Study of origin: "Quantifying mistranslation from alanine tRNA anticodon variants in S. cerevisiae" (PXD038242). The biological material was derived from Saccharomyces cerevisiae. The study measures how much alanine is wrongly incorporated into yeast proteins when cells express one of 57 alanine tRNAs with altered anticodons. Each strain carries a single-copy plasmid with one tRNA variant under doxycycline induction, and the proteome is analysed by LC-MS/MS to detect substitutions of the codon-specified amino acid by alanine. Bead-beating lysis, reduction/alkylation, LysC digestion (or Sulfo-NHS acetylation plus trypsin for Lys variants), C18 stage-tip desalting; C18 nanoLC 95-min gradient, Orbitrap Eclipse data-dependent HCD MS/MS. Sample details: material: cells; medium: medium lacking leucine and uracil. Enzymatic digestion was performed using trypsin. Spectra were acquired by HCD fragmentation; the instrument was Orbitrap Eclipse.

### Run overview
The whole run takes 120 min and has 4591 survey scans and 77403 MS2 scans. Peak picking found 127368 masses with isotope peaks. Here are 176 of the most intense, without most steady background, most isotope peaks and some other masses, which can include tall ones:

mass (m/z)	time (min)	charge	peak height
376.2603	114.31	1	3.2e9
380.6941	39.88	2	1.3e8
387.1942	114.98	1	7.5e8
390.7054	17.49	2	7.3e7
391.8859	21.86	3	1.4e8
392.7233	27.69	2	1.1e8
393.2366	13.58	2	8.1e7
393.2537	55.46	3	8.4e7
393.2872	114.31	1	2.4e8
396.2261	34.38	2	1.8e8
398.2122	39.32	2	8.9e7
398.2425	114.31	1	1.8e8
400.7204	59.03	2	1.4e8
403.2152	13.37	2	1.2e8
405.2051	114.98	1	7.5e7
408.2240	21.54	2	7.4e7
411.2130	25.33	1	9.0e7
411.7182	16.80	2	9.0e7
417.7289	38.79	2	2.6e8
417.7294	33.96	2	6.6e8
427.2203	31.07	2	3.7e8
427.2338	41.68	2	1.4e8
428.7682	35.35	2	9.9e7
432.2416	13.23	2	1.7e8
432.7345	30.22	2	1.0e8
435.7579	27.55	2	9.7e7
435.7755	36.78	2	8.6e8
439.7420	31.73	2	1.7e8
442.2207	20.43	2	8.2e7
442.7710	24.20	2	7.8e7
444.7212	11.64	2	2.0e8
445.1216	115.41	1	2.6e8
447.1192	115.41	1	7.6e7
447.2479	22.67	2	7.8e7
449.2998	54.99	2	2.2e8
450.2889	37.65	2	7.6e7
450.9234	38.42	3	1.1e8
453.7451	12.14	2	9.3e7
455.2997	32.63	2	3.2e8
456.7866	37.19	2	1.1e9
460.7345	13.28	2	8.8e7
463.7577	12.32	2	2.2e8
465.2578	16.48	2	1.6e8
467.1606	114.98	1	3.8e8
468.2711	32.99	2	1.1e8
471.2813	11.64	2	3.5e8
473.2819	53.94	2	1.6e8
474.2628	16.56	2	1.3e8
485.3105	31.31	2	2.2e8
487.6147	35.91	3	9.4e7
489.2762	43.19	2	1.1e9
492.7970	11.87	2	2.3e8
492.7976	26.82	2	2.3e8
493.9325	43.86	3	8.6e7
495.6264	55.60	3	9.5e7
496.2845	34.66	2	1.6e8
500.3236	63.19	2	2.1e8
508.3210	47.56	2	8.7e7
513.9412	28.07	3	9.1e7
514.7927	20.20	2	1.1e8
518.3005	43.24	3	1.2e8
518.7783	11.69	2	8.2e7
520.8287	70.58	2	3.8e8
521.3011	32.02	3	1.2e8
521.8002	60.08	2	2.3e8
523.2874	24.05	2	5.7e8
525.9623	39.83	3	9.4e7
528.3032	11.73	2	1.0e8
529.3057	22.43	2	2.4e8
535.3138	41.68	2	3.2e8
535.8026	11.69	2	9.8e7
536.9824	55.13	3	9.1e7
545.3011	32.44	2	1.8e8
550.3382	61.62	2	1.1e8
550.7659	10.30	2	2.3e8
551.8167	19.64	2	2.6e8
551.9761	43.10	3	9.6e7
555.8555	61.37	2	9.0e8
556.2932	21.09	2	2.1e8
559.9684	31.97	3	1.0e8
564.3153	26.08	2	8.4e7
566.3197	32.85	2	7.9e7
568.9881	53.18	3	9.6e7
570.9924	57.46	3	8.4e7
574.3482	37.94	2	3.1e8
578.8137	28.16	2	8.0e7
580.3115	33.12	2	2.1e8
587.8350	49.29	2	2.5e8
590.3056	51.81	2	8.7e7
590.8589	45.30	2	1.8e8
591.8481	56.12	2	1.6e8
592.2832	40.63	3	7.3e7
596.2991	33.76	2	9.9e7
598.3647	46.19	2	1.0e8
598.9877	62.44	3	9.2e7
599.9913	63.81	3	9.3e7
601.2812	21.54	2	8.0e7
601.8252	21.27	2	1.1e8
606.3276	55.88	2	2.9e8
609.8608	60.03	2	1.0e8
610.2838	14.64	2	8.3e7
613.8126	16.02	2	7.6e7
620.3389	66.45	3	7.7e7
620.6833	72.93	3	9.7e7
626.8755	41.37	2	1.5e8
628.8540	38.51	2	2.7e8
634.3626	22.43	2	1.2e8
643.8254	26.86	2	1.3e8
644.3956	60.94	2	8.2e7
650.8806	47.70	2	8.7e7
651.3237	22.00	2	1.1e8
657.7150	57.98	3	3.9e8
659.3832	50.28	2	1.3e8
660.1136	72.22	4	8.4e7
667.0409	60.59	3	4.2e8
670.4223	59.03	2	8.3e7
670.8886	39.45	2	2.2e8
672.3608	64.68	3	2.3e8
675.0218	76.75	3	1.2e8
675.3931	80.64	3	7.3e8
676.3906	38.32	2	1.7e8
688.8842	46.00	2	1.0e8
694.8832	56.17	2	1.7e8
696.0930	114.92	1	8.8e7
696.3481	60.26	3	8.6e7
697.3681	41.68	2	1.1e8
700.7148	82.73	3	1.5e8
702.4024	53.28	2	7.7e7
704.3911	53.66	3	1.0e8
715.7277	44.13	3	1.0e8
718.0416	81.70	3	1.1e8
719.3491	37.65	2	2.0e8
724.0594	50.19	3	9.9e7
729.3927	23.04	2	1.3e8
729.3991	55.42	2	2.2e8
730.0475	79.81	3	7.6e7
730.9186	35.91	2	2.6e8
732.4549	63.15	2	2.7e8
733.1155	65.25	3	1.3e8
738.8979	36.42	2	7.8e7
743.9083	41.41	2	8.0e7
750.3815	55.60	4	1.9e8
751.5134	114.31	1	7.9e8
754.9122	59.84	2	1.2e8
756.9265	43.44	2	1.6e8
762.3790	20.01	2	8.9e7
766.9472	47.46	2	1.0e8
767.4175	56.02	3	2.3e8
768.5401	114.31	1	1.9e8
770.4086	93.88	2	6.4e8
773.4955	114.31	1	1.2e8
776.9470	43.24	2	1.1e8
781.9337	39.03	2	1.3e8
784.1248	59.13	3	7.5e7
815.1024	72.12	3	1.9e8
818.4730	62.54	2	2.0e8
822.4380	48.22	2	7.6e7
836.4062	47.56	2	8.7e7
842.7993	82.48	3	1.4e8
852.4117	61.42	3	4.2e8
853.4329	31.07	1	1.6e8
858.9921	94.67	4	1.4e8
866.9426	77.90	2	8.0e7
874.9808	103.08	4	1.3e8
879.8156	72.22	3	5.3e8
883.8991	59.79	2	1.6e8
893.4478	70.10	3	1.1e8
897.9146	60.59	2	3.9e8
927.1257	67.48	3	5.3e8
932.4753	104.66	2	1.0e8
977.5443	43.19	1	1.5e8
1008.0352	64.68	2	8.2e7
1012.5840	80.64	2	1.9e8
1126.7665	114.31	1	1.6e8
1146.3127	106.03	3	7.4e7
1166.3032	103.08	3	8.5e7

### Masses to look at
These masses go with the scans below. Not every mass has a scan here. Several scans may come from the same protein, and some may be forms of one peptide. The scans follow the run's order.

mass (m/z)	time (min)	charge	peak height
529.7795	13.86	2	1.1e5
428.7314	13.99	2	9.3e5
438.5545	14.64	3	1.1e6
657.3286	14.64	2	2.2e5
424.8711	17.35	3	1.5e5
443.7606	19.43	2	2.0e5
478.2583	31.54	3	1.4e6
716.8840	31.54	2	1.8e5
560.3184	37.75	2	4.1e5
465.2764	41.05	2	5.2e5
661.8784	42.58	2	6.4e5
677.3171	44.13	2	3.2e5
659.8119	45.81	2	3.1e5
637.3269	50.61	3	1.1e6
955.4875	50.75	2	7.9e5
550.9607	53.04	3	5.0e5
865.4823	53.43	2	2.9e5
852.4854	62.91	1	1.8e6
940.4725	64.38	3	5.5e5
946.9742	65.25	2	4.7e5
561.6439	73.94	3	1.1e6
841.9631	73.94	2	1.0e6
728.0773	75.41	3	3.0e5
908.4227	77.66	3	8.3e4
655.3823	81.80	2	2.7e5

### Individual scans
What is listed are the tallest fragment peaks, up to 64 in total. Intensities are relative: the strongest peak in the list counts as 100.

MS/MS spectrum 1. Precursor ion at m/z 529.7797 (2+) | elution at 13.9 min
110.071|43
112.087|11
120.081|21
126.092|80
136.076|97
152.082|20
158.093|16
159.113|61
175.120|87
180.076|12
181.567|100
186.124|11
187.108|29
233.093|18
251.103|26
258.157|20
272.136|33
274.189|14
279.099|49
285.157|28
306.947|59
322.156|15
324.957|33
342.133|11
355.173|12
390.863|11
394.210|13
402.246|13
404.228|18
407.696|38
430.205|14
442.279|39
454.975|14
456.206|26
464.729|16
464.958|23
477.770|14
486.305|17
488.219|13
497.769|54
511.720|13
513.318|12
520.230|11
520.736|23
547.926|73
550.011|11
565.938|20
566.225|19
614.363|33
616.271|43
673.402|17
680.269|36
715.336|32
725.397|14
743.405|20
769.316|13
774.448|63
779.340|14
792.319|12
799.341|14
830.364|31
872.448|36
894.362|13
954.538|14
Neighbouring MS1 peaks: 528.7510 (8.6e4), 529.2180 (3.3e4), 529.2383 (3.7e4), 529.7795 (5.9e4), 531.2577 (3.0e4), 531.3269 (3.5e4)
Suggested sequence: SVEETAPK(ac)R
Reliability: secure
Other possibilities: n/a
Explained peaks:
112.087: R-NH3 immonium
126.092: K(ac)-NH3 immonium
158.093: y1-NH3
159.113: a2
175.120: y1
187.108: b2
442.279: y3
513.318: y4
614.363: y5
725.397: y6-H2O
743.405: y6
872.448: y7

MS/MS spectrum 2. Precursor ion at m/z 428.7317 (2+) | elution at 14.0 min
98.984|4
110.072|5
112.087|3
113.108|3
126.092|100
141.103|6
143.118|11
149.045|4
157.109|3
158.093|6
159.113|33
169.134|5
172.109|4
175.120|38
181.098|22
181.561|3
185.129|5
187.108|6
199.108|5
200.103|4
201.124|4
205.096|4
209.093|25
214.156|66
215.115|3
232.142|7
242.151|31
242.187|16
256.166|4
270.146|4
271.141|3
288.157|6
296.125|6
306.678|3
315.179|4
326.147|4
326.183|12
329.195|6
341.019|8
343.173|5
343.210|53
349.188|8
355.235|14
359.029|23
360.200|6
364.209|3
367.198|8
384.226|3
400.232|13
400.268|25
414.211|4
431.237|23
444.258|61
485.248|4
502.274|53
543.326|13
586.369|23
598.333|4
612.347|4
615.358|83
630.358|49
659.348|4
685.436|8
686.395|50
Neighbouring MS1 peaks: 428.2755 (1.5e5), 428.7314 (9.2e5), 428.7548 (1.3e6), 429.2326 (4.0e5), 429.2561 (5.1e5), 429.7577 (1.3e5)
Suggested sequence: EPSVTPAR
Reliability: secure
Other possibilities: n/a
Explained peaks:
112.087: R-NH3 immonium
157.109: y1-H2O
158.093: y1-NH3
175.120: y1
199.108: a2
209.093: b2-H2O
270.146: internal TPA
288.157: internal SVT
296.125: b3-H2O
306.678: y6-H2O 2+
326.183: y3-NH3
343.210: y3
364.209: y7 2+
444.258: y4
543.326: y5
612.347: y6-H2O
630.358: y6

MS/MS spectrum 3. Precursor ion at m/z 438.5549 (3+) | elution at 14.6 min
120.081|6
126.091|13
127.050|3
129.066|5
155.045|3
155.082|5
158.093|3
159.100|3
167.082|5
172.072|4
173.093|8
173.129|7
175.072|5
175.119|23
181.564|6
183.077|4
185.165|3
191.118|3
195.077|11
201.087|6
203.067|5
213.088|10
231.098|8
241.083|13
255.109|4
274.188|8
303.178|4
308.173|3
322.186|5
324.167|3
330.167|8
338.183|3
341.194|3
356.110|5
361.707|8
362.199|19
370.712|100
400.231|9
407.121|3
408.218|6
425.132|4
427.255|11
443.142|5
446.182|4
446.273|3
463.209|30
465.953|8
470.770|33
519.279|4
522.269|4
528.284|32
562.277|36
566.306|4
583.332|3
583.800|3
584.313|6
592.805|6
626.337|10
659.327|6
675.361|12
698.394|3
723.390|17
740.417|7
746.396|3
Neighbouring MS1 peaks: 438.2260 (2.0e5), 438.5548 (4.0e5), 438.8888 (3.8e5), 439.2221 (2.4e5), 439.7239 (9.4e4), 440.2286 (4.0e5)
Suggested sequence: EEDSIPSRPQR
Reliability: secure
Other possibilities: n/a
Explained peaks:
158.093: y1-NH3
175.072: internal DS-CO
175.119: y1
203.067: internal DS
231.098: a2
241.083: b2-H2O
303.178: y2
322.186: y5 2+
341.194: internal PSR
356.110: b3-H2O
361.707: y6-H2O 2+
362.199: y6-NH3 2+
370.712: y6 2+
400.231: y3
427.255: y7 2+
443.142: b4-H2O
470.770: y8 2+
519.279: y9-H2O 2+
528.284: y9 2+
566.306: internal PSRPQ
583.800: y10-H2O 2+
592.805: y10 2+
626.337: y5-NH3
723.390: y6-NH3
740.417: y6

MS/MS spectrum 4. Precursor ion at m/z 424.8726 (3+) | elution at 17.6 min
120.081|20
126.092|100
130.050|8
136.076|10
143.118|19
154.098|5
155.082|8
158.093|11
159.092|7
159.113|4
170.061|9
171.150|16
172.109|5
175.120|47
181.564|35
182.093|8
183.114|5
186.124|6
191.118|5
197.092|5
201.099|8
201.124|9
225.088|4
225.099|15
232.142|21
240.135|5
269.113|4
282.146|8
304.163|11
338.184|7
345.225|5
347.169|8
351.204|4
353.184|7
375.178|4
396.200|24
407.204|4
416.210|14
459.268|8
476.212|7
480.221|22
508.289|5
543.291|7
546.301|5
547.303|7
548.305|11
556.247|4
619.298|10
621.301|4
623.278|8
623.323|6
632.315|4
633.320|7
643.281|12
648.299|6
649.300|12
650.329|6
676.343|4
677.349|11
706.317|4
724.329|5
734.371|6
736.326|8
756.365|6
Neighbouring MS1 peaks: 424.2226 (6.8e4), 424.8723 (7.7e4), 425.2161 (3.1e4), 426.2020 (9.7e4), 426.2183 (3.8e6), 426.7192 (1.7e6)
Suggested sequence: HSGPK(ac)TFEDGR
Reliability: probable
Other possibilities: n/a
Explained peaks:
120.081: F immonium
126.092: K(ac)-NH3 immonium
143.118: K(ac) immonium
158.093: y1-NH3
175.120: y1
225.099: b2
232.142: y2
347.169: y3
476.212: y4
623.278: y5
632.315: b6-H2O
650.329: b6
706.317: y6-H2O
724.329: y6
Probable co-eluting peptide: WDSEHC(cam)GGGLR, charge 3, m/z 425.19; its peaks: y3 345.225, y5 459.268, y6 619.298, y7 756.365

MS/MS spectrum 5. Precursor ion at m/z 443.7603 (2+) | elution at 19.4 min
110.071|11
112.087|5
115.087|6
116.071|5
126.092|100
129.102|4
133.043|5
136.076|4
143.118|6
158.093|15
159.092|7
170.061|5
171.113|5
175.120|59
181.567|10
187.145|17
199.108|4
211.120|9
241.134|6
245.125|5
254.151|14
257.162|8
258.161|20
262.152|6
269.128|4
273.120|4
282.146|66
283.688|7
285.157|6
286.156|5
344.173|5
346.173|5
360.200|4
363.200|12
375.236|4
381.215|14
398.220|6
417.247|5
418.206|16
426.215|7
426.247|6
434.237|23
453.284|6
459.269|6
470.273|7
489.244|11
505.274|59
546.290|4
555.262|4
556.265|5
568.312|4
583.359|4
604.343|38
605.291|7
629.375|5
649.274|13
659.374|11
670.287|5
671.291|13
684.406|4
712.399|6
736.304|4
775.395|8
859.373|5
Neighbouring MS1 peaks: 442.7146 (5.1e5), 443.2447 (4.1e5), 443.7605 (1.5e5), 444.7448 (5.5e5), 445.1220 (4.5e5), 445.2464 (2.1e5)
Suggested sequence: ARLELER
Reliability: probable
Other possibilities: n/a
Explained peaks:
112.087: R-NH3 immonium
158.093: y1-NH3
175.120: y1
211.120: b2-NH3
417.247: y3
470.273: b4
546.290: y4
583.359: b5
659.374: y5
684.406: a6
712.399: b6

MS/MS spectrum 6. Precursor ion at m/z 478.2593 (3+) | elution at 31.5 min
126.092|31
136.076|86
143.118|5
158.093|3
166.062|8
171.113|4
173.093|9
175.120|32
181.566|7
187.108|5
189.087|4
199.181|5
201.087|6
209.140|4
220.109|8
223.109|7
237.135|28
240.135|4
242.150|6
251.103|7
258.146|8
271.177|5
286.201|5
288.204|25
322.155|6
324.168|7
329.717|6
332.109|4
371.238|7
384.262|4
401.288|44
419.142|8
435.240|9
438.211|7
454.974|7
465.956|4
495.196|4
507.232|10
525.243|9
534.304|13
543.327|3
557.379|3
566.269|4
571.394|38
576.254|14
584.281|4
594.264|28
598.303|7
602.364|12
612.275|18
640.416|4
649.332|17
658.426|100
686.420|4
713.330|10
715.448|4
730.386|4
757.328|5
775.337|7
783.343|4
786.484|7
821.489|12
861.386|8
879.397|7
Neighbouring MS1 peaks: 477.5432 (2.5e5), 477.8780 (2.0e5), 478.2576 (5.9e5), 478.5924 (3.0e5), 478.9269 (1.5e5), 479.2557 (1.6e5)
Suggested sequence: VHSGGSSYSK(ac)LIR
Reliability: secure
Other possibilities: n/a
Explained peaks:
126.092: K(ac)-NH3 immonium
136.076: Y immonium
143.118: K(ac) immonium
158.093: y1-NH3
175.120: y1
209.140: a2
223.109: internal SY-CO
237.135: b2
240.135: internal SK(ac)-H2O
251.103: internal SY
258.146: internal SK(ac)
271.177: y2-NH3
286.201: y4 2+
288.204: y2
324.168: b3
329.717: y5 2+
384.262: y3-NH3
401.288: y3
438.211: b5
507.232: b6-H2O
525.243: b6
571.394: y4
584.281: a7
594.264: b7-H2O
612.275: b7
640.416: y5-H2O
658.426: y5
757.328: b8-H2O
775.337: b8
821.489: y6

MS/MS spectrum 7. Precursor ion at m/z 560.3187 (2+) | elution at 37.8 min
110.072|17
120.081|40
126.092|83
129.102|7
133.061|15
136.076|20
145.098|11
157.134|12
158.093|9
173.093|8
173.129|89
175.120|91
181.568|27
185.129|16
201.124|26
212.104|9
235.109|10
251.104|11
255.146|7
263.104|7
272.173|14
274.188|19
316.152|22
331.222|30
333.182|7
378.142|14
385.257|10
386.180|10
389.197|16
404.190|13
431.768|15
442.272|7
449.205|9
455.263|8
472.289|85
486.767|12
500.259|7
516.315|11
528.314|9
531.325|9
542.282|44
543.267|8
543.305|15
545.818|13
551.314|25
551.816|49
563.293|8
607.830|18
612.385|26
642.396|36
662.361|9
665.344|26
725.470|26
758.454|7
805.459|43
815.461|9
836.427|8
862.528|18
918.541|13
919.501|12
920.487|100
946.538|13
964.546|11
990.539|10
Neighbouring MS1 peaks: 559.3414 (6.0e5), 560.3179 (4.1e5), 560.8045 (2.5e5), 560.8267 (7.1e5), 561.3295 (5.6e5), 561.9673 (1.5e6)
Suggested sequence: QEHLNLLPR
Reliability: secure
Other possibilities: n/a
Explained peaks:
110.072: H immonium
158.093: y1-NH3
175.120: y1
255.146: y2-NH3
272.173: y2
378.142: b3-NH3
385.257: y3
431.768: y7 2+
551.314: p-H2O 2+
612.385: y5
725.470: y6
862.528: y7

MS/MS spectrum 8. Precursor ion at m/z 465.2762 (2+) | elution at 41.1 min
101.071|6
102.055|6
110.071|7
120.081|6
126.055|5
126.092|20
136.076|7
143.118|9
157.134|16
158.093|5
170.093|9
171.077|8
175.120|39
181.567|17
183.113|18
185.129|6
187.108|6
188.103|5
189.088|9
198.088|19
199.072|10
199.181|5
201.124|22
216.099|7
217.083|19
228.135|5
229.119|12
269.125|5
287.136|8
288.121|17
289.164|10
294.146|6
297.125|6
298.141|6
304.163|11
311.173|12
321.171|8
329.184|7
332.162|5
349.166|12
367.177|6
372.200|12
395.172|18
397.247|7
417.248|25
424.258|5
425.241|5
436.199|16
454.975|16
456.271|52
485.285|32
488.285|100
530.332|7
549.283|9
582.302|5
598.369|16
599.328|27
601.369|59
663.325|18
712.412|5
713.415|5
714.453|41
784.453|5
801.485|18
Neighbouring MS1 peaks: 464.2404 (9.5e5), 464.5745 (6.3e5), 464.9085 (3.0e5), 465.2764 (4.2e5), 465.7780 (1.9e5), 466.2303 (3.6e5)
Suggested sequence: QSLIAIER
Reliability: secure
Other possibilities: n/a
Explained peaks:
101.071: a1
102.055: E immonium
157.134: internal IA-CO
158.093: y1-NH3
175.120: y1
183.113: internal SL-H2O
185.129: internal IA
188.103: a2
198.088: b2-H2O
199.072: b2-NH3
201.124: internal SL
216.099: b2
287.136: y2-NH3
304.163: y2
311.173: b3-H2O
329.184: b3
417.248: y3
424.258: b4-H2O
425.241: b4-NH3
456.271: p-H2O 2+
488.285: y4
601.369: y5
714.453: y6
784.453: y7-NH3
801.485: y7

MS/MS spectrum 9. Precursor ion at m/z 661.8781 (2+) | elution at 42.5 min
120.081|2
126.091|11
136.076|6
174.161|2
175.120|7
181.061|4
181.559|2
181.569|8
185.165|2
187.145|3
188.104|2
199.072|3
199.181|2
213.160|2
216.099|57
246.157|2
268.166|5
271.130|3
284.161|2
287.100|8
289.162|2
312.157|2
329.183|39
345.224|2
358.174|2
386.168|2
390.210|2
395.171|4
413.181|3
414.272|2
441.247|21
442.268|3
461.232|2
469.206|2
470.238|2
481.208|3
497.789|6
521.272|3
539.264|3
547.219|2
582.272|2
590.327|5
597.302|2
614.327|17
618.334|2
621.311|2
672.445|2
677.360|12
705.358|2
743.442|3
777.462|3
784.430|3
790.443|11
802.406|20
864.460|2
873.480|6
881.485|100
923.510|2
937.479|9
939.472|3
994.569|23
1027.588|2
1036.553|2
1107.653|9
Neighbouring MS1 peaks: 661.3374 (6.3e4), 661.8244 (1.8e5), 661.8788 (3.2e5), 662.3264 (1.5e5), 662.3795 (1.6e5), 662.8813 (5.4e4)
Suggested sequence: SQILPK(ac)PVNER
Reliability: secure
Other possibilities: n/a
Explained peaks:
126.091: K(ac)-NH3 immonium
175.120: y1
188.104: a2
199.072: b2-NH3
216.099: b2
268.166: internal PK(ac)
312.157: b3-NH3
329.183: b3
414.272: a4
441.247: y7 2+
442.268: b4
497.789: y8 2+
597.302: y5-NH3
614.327: y5
784.430: y6
864.460: y7-NH3
881.485: y7
994.569: y8
1107.653: y9

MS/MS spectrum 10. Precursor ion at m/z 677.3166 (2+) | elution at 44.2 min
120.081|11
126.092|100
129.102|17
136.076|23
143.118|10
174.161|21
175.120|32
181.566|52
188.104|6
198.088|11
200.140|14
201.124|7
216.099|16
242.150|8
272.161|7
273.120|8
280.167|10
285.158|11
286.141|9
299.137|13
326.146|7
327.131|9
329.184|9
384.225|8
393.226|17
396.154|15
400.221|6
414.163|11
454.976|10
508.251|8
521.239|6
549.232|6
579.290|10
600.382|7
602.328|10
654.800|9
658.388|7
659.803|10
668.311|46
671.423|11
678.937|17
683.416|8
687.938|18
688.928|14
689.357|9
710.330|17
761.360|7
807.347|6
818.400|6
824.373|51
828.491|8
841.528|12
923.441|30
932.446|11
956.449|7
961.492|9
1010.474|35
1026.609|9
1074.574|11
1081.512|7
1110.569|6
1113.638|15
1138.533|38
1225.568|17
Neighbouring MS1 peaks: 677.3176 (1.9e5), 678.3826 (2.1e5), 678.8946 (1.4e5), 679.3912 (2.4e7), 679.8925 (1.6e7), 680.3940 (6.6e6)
Suggested sequence: QSGASVNMADAFR
Reliability: secure
Other possibilities: n/a
Explained peaks:
120.081: F immonium
175.120: y1
188.104: a2
198.088: b2-H2O
216.099: b2
273.120: b3
326.146: b4-H2O
327.131: b4-NH3
393.226: y3
414.163: b5-NH3
508.251: y4
579.290: y5
668.311: p-H2O 2+
710.330: y6
807.347: y7-NH3
824.373: y7
923.441: y8
1010.474: y9
1081.512: y10
1138.533: y11
1225.568: y12

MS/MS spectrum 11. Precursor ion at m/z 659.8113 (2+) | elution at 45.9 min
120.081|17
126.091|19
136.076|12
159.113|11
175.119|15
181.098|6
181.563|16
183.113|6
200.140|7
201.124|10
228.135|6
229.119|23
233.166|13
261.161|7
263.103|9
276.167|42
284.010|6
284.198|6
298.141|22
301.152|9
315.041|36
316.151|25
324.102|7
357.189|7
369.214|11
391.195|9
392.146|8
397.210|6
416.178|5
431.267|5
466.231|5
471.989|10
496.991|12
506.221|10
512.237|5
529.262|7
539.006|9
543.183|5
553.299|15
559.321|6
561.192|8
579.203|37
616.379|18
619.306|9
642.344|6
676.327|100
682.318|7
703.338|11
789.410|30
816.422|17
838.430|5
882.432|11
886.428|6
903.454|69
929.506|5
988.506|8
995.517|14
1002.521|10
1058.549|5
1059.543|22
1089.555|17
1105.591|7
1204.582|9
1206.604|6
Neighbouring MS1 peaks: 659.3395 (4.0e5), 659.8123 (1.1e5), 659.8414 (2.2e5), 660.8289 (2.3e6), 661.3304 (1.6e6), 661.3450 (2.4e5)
Suggested sequence: YC(cam)LSLYESQR
Reliability: probable
Other possibilities: n/a
Explained peaks:
136.076: Y immonium
175.119: y1
324.102: b2
682.318: y5
882.432: y7
995.517: y8

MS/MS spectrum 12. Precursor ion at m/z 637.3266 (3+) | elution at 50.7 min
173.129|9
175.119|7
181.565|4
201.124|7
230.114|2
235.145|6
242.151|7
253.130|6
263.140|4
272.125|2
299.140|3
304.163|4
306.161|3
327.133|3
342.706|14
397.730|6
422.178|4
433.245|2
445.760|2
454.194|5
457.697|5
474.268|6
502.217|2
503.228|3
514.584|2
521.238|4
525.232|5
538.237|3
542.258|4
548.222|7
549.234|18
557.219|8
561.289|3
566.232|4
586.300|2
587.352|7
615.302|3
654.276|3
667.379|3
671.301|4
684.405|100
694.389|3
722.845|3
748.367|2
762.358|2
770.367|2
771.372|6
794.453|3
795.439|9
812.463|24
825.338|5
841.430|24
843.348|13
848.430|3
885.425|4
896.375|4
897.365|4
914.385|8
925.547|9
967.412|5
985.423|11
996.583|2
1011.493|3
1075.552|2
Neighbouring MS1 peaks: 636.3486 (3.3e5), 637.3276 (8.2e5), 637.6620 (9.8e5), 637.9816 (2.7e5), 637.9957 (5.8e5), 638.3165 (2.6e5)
Suggested sequence: QLNDAEGDAALQPLK(ac)ER
Reliability: secure
Other possibilities: n/a
Explained peaks:
175.119: y1
242.151: b2
304.163: y2
342.706: y5 2+
397.730: y6-H2O 2+
454.194: b4-NH3
474.268: y3
525.232: b5-NH3
542.258: b5
587.352: y4
654.276: b6-NH3
667.379: y5-NH3
671.301: b6
684.405: y5
794.453: y6-H2O
795.439: y6-NH3
812.463: y6
825.338: b8-H2O
843.348: b8
896.375: b9-H2O
897.365: b9-NH3
914.385: b9
925.547: y7
967.412: b10-H2O
985.423: b10
996.583: y8

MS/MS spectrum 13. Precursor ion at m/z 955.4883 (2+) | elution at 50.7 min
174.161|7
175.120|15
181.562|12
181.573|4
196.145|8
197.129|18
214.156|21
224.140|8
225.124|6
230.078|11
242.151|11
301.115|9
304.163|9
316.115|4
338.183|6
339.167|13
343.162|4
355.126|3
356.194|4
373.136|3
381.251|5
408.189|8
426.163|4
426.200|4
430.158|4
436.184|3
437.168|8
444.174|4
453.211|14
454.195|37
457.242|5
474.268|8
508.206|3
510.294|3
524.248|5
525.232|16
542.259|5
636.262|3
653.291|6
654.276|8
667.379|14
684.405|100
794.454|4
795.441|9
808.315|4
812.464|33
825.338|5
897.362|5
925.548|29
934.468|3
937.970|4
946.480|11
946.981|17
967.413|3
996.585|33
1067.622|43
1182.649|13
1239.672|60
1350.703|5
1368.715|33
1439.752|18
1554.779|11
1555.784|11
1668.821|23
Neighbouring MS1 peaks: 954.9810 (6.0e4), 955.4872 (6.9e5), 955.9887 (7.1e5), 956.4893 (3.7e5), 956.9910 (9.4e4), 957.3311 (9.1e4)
Same neutral mass as scan 12, in a different charge state and at about the same time. The peaks in common include scan 12's b5, y1, y2, y3, y5, y6, y7 and y8.
Suggested sequence: QLNDAEGDAALQPLK(ac)ER
Reliability: secure
Other possibilities: n/a
Explained peaks:
175.120: y1
214.156: a2
224.140: b2-H2O
225.124: b2-NH3
230.078: internal ND
242.151: b2
301.115: internal NDA
304.163: y2
316.115: internal DAE
338.183: b3-H2O
339.167: b3-NH3
343.162: internal LND
356.194: b3
373.136: internal DAEG
381.251: internal PLK(ac)
430.158: internal NDAE
453.211: b4-H2O
454.195: b4-NH3
457.242: y3-NH3
474.268: y3
510.294: internal PLK(ac)E
524.248: b5-H2O
525.232: b5-NH3
542.259: b5
653.291: b6-H2O
654.276: b6-NH3
667.379: y5-NH3
684.405: y5
794.454: y6-H2O
795.441: y6-NH3
812.464: y6
825.338: b8-H2O
897.362: b9-NH3
925.548: y7
946.480: p-H2O 2+
946.981: p-NH3 2+
967.413: b10-H2O
996.585: y8
1067.622: y9
1182.649: y10
1239.672: y11
1350.703: y12-H2O
1368.715: y12
1439.752: y13
1554.779: y14
1555.784: y14 iso1
1668.821: y15

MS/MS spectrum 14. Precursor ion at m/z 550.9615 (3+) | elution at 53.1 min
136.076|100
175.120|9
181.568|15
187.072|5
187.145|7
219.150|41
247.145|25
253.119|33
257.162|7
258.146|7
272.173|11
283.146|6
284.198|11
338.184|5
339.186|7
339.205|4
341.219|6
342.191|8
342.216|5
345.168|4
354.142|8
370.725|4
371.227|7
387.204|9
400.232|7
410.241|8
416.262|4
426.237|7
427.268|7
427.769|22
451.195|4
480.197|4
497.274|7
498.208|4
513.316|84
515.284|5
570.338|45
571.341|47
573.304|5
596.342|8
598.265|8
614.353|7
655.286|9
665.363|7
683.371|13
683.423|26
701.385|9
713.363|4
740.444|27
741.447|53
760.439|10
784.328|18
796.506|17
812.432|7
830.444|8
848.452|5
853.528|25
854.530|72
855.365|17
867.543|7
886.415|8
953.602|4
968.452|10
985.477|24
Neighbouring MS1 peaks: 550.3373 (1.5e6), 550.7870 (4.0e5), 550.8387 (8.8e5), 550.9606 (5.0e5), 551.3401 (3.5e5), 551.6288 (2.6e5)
Suggested sequence: HTDPFGEALK(ac)PIQR
Reliability: secure
Other possibilities: n/a
Explained peaks:
175.120: y1
257.162: y4 2+
339.205: internal PIQ
342.216: y5 2+
354.142: b3
416.262: y3
451.195: b4
513.316: y4
598.265: b5
655.286: b6
683.423: y5
784.328: b7
796.506: y6
855.365: b8
867.543: y7
968.452: b9

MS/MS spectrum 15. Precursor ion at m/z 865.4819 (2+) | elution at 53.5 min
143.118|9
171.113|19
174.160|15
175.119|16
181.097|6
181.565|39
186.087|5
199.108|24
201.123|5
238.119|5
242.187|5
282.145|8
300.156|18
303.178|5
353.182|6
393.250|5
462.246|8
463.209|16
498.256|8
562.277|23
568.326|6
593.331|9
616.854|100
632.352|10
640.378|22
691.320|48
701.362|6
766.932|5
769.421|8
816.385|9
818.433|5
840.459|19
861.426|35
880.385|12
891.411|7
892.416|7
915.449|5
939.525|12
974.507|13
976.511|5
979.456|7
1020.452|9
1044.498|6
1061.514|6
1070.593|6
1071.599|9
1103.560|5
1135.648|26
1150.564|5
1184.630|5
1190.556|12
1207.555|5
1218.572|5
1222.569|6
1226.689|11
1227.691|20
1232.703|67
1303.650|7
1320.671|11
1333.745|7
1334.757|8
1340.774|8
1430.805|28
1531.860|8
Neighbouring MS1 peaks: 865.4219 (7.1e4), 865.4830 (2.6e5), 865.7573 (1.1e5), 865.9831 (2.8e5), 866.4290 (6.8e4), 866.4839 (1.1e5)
Suggested sequence: TPTPTPPVVAEPAISPR
Reliability: secure
Other possibilities: n/a
Explained peaks:
171.113: a2
175.119: y1
181.097: b2-H2O
199.108: b2
201.123: internal IS
282.145: b3-H2O
300.156: b3
393.250: internal PPVV
498.256: b5
568.326: y11 2+
593.331: internal PPVVAE
616.854: y12 2+
640.378: y6
769.421: y7
840.459: y8
939.525: y9
1135.648: y11
1232.703: y12
1333.745: y13
1334.757: y13 iso1
1430.805: y14
1531.860: y15

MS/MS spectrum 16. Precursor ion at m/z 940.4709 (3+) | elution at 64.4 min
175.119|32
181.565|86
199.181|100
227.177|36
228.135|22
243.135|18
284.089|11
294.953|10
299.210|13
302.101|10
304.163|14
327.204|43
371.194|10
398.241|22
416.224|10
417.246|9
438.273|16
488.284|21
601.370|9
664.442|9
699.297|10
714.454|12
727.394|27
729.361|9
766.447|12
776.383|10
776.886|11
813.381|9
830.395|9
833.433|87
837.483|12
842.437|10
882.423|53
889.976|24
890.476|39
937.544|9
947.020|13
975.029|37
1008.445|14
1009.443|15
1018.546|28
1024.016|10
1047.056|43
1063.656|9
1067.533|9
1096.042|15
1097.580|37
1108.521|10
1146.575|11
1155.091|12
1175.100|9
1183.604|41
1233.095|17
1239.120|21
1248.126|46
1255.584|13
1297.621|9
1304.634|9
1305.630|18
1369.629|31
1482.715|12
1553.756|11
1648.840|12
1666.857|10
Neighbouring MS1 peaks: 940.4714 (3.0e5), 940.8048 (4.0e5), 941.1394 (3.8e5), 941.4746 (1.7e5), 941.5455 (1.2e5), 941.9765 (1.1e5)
Against scan 8, the neutral mass is about 1889.85 Da heavier. The peaks in common include that scan's y1, y2, y3, y4, y5 and y6.
Suggested sequence: LIEGDTGSGIIPDEQERQS(ph)LIAIER
Reliability: probable
Other possibilities: n/a
Explained peaks:
175.119: y1
199.181: a2
227.177: b2
243.135: internal IE
284.089: internal EGD-H2O
302.101: internal EGD
304.163: y2
417.246: y3
488.284: y4
601.370: y5
714.454: y6
727.394: y12-H3PO4 2+
776.383: y12 2+
776.886: y12 2+ iso1
830.395: b9
833.433: y14-H3PO4 2+
882.423: y14 2+
889.976: y15-H3PO4 2+
890.476: y15-H3PO4 2+ iso1
975.029: y17-H3PO4 2+
1018.546: y18-H3PO4 2+
1024.016: y17 2+
1047.056: y19-H3PO4 2+
1067.533: y18 2+
1096.042: y19 2+
1097.580: y20-H3PO4 2+
1146.575: y20 2+
1155.091: y21-H3PO4 2+
1183.604: y22-H3PO4 2+
1248.126: y23-H3PO4 2+

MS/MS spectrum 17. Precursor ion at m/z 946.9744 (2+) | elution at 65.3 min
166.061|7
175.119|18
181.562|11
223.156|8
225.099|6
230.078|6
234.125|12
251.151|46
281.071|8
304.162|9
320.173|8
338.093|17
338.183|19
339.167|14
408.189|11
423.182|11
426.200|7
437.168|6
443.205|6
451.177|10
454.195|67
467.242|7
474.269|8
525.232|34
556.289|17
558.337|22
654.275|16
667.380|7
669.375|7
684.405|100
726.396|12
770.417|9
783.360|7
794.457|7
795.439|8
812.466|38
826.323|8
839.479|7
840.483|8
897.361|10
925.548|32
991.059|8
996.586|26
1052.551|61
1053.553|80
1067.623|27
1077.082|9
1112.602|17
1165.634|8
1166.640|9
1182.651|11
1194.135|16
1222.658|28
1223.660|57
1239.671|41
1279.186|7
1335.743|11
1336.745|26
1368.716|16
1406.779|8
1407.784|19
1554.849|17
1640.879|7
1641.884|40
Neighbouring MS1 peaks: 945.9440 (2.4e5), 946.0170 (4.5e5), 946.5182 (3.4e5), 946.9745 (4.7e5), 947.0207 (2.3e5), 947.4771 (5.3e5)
Against scan 12, this peptide measures about 17.02 Da lighter. Shared peaks include that scan's y1, y2, y3, y5, y6, y7 and y8. Shifted by that mass: that scan's b5 to 525.232, b6 to 654.275, b8 to 826.323, b9 to 897.361.
Suggested sequence: (pyro)-QLNDAEGDAALQPLK(ac)ER
Reliability: secure
Other possibilities: n/a
Explained peaks:
175.119: y1
230.078: internal ND
304.162: y2
339.167: b3
426.200: a4
437.168: b4-NH3
454.195: b4
474.269: y3
525.232: b5
654.275: b6
667.380: y5-NH3
684.405: y5
794.457: y6-H2O
795.439: y6-NH3
812.466: y6
826.323: b8
897.361: b9
925.548: y7
996.586: y8
1067.623: y9
1165.634: y10-NH3
1166.640: y10-NH3 iso1
1182.651: y10
1239.671: y11
1368.716: y12

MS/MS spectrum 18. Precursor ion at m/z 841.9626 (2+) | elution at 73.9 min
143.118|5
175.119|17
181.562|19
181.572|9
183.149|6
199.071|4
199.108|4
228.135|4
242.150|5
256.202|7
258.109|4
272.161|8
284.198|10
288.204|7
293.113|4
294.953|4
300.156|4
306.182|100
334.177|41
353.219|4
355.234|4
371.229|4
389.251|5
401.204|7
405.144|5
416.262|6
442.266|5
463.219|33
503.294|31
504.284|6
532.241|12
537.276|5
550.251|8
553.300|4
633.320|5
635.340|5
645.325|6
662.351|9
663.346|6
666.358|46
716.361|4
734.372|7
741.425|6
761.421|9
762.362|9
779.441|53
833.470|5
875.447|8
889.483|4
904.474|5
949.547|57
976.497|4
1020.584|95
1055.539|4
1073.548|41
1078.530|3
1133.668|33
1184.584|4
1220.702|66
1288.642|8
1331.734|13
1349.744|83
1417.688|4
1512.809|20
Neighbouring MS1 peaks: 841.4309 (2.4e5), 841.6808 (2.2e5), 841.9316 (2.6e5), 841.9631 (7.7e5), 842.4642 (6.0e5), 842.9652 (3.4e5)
Suggested sequence: K(ac)YESLAK(ac)LYSQLR
Reliability: probable
Other possibilities: n/a
Explained peaks:
143.118: a1
175.119: y1
242.150: internal AK(ac)
256.202: internal K(ac)L-CO
272.161: internal SLA
284.198: internal K(ac)L
288.204: y2
293.113: internal YE
306.182: a2
334.177: b2
355.234: internal LAK(ac)
401.204: internal ESLA
416.262: y3
442.266: internal SLAK(ac)
463.219: b3
503.294: y4
532.241: b4-H2O
550.251: b4
645.325: b5-H2O
666.358: y5
716.361: b6-H2O
734.372: b6
779.441: y6
904.474: b7
949.547: y7
1020.584: y8
1133.668: y9
1220.702: y10
1331.734: y11-H2O
1349.744: y11
1512.809: y12

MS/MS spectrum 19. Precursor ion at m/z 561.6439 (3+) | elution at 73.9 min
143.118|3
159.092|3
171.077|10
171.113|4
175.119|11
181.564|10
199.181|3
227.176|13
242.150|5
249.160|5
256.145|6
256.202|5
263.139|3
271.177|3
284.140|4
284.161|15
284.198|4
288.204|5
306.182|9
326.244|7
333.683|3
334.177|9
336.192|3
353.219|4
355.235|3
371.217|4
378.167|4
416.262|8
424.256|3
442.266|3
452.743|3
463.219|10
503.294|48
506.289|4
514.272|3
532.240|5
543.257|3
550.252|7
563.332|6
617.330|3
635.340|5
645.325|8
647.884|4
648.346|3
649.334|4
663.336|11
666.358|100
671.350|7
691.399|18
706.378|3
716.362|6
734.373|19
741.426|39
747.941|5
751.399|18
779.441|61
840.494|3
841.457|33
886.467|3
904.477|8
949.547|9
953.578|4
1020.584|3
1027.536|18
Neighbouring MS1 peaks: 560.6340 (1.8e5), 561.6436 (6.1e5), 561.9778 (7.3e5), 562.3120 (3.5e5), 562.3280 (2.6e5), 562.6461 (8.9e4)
The same neutral mass as scan 18, in a different charge state and at about the same time. The peaks in common include scan 18's y1, y2, y3, y4, y5, y6, y7 and y8.
Suggested sequence: K(ac)YESLAK(ac)LYSQLR
Reliability: favoured
Other possibilities: (ac)-KYESLAK(ac)LYSQLR, outside chance
Localization is not certain.
Explained peaks, assuming the first:
143.118: a1
175.119: y1
242.150: internal AK(ac)
256.202: internal K(ac)L-CO
271.177: y2-NH3
284.198: internal K(ac)L
288.204: y2
306.182: a2
333.683: y5 2+
334.177: b2
355.235: internal LAK(ac)
416.262: y3
442.266: internal SLAK(ac)
452.743: b7 2+
463.219: b3
503.294: y4
532.240: b4-H2O
550.252: b4
635.340: a5
645.325: b5-H2O
648.346: y5-H2O
649.334: y5-NH3
663.336: b5
666.358: y5
706.378: a6
716.362: b6-H2O
734.373: b6
779.441: y6
886.467: b7-H2O
904.477: b7
949.547: y7
1020.584: y8

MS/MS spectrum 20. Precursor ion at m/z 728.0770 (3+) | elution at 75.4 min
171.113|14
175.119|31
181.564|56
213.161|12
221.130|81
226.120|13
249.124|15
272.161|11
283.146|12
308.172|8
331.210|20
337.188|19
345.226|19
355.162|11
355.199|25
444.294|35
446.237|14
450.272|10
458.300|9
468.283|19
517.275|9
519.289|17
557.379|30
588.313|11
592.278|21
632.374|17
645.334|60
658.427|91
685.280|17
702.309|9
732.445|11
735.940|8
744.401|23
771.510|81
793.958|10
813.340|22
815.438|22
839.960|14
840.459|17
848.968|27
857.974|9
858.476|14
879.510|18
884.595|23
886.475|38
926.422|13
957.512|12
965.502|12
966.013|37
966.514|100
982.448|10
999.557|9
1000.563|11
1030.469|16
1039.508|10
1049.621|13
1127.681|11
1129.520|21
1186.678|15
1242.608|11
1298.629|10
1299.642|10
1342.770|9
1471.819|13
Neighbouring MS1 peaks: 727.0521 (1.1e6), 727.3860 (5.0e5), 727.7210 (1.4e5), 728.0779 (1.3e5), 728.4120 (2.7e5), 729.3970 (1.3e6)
Suggested sequence: AVTTLPQEQSDQILTLVK(ac)R
Reliability: secure
Other possibilities: n/a
Explained peaks:
171.113: b2
175.119: y1
272.161: b3
345.226: y2
355.162: internal PQE
355.199: b4-H2O
444.294: y3
468.283: b5-H2O
557.379: y4
658.427: y5
685.280: internal PQEQSD
771.510: y6
839.960: y14-H2O 2+
840.459: y14-H2O 2+ iso1
848.968: y14 2+
884.595: y7
1127.681: y9
1298.629: b12
1299.642: b12 iso1
1342.770: y11
1471.819: y12

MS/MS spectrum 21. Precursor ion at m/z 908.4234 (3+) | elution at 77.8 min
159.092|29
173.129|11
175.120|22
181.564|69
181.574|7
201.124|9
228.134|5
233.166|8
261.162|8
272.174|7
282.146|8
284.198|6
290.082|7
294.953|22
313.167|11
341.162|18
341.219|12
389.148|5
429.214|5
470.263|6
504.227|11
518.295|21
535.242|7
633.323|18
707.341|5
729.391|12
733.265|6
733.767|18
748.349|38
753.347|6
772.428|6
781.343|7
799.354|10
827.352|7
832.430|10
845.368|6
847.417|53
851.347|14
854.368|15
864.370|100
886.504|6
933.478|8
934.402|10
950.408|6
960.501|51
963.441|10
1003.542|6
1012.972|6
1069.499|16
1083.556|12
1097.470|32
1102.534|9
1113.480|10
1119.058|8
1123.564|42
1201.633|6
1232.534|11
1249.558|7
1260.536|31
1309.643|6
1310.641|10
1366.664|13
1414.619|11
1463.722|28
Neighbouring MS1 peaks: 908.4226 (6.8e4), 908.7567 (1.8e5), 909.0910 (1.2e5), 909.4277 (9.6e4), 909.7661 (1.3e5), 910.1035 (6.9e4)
Suggested sequence: FSK(ac)YHDNYYPGWYLVDDTLER
Reliability: secure
Other possibilities: n/a
Explained peaks:
159.092: W immonium
175.120: y1
341.162: internal PGW
504.227: internal YPGW
518.295: y4
633.323: y5
748.349: y6
847.417: y7
934.402: b7
960.501: y8
1097.470: b8
1123.564: y9
1232.534: a9
1260.536: b9
1309.643: y10
1366.664: y11
1414.619: b11
1463.722: y12

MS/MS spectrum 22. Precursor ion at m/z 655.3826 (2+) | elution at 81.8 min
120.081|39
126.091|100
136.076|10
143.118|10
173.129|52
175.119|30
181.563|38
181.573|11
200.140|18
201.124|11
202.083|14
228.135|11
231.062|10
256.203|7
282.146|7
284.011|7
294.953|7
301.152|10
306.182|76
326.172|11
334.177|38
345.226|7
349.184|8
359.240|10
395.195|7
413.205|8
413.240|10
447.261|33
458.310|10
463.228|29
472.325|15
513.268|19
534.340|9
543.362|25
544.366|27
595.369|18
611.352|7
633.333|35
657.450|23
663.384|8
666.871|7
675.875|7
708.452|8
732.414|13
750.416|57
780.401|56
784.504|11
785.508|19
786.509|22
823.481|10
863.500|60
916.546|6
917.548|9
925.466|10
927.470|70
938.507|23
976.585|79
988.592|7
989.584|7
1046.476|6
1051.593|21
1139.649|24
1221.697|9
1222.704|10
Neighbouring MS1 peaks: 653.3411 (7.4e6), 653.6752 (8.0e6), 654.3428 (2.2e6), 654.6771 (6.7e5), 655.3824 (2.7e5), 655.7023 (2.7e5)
Suggested sequence: K(ac)YLLSEIFVR
Reliability: secure
Other possibilities: n/a
Explained peaks:
120.081: F immonium
126.091: K(ac)-NH3 immonium
136.076: Y immonium
143.118: a1
175.119: y1
306.182: a2
334.177: b2
447.261: b3
534.340: y4
663.384: y5
750.416: y6
863.500: y7
976.585: y8
1139.649: y9

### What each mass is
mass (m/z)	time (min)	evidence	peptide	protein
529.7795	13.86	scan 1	SVEETAPK(ac)R	SLA2
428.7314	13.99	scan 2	EPSVTPAR	SLA2
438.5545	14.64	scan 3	EEDSIPSRPQR	FMP42
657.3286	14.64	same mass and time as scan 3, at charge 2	EEDSIPSRPQR	FMP42
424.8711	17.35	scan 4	HSGPK(ac)TFEDGR	SNU56
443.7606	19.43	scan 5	ARLELER	SLA2
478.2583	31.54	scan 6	VHSGGSSYSK(ac)LIR	SLA2
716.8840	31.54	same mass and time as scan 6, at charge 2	VHSGGSSYSK(ac)LIR	SLA2
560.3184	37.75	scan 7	QEHLNLLPR	SLA2
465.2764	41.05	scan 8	QSLIAIER	FMP42
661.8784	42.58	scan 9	SQILPK(ac)PVNER	FMP42
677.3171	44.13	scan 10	QSGASVNMADAFR	FAD1
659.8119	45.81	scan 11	YC(cam)LSLYESQR	FAD1
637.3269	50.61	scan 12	QLNDAEGDAALQPLK(ac)ER	SLA2
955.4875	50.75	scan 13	QLNDAEGDAALQPLK(ac)ER	SLA2
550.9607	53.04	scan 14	HTDPFGEALK(ac)PIQR	FAD1
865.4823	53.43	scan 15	TPTPTPPVVAEPAISPR	SLA2
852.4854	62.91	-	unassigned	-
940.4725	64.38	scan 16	LIEGDTGSGIIPDEQERQS(ph)LIAIER	FMP42
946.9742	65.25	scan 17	(pyro)-QLNDAEGDAALQPLK(ac)ER	SLA2
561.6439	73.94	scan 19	K(ac)YESLAK(ac)LYSQLR (site uncertain)	SLA2
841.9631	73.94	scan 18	K(ac)YESLAK(ac)LYSQLR	SLA2
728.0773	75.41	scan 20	AVTTLPQEQSDQILTLVK(ac)R	SLA2
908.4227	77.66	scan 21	FSK(ac)YHDNYYPGWYLVDDTLER	FAD1
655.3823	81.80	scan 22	K(ac)YLLSEIFVR	FAD1

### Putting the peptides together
- Scans 1, 2, 5, 6, 7, 12, 13, 15, 17, 18, 19 and 20: 9 peptides of Protein SLA2 (SLA2, P33338). These scans cover residues 17-25, 95-107, 211-227, 282-289, 294-310, 477-498, 540-546 and 664-682 of its 968 residues.
- Scans 3, 8, 9 and 16: 4 peptides of Protein FMP42 (FMP42, Q04991). These scans cover residues 231-266 and 485-495 of its 504 residues.
- Scans 10, 11, 14, 21 and 22: 5 peptides of Flavin adenine dinucleotide synthase (FAD1, P38913). These scans cover residues 39-48, 127-149, 167-180 and 280-300 of its 306 residues.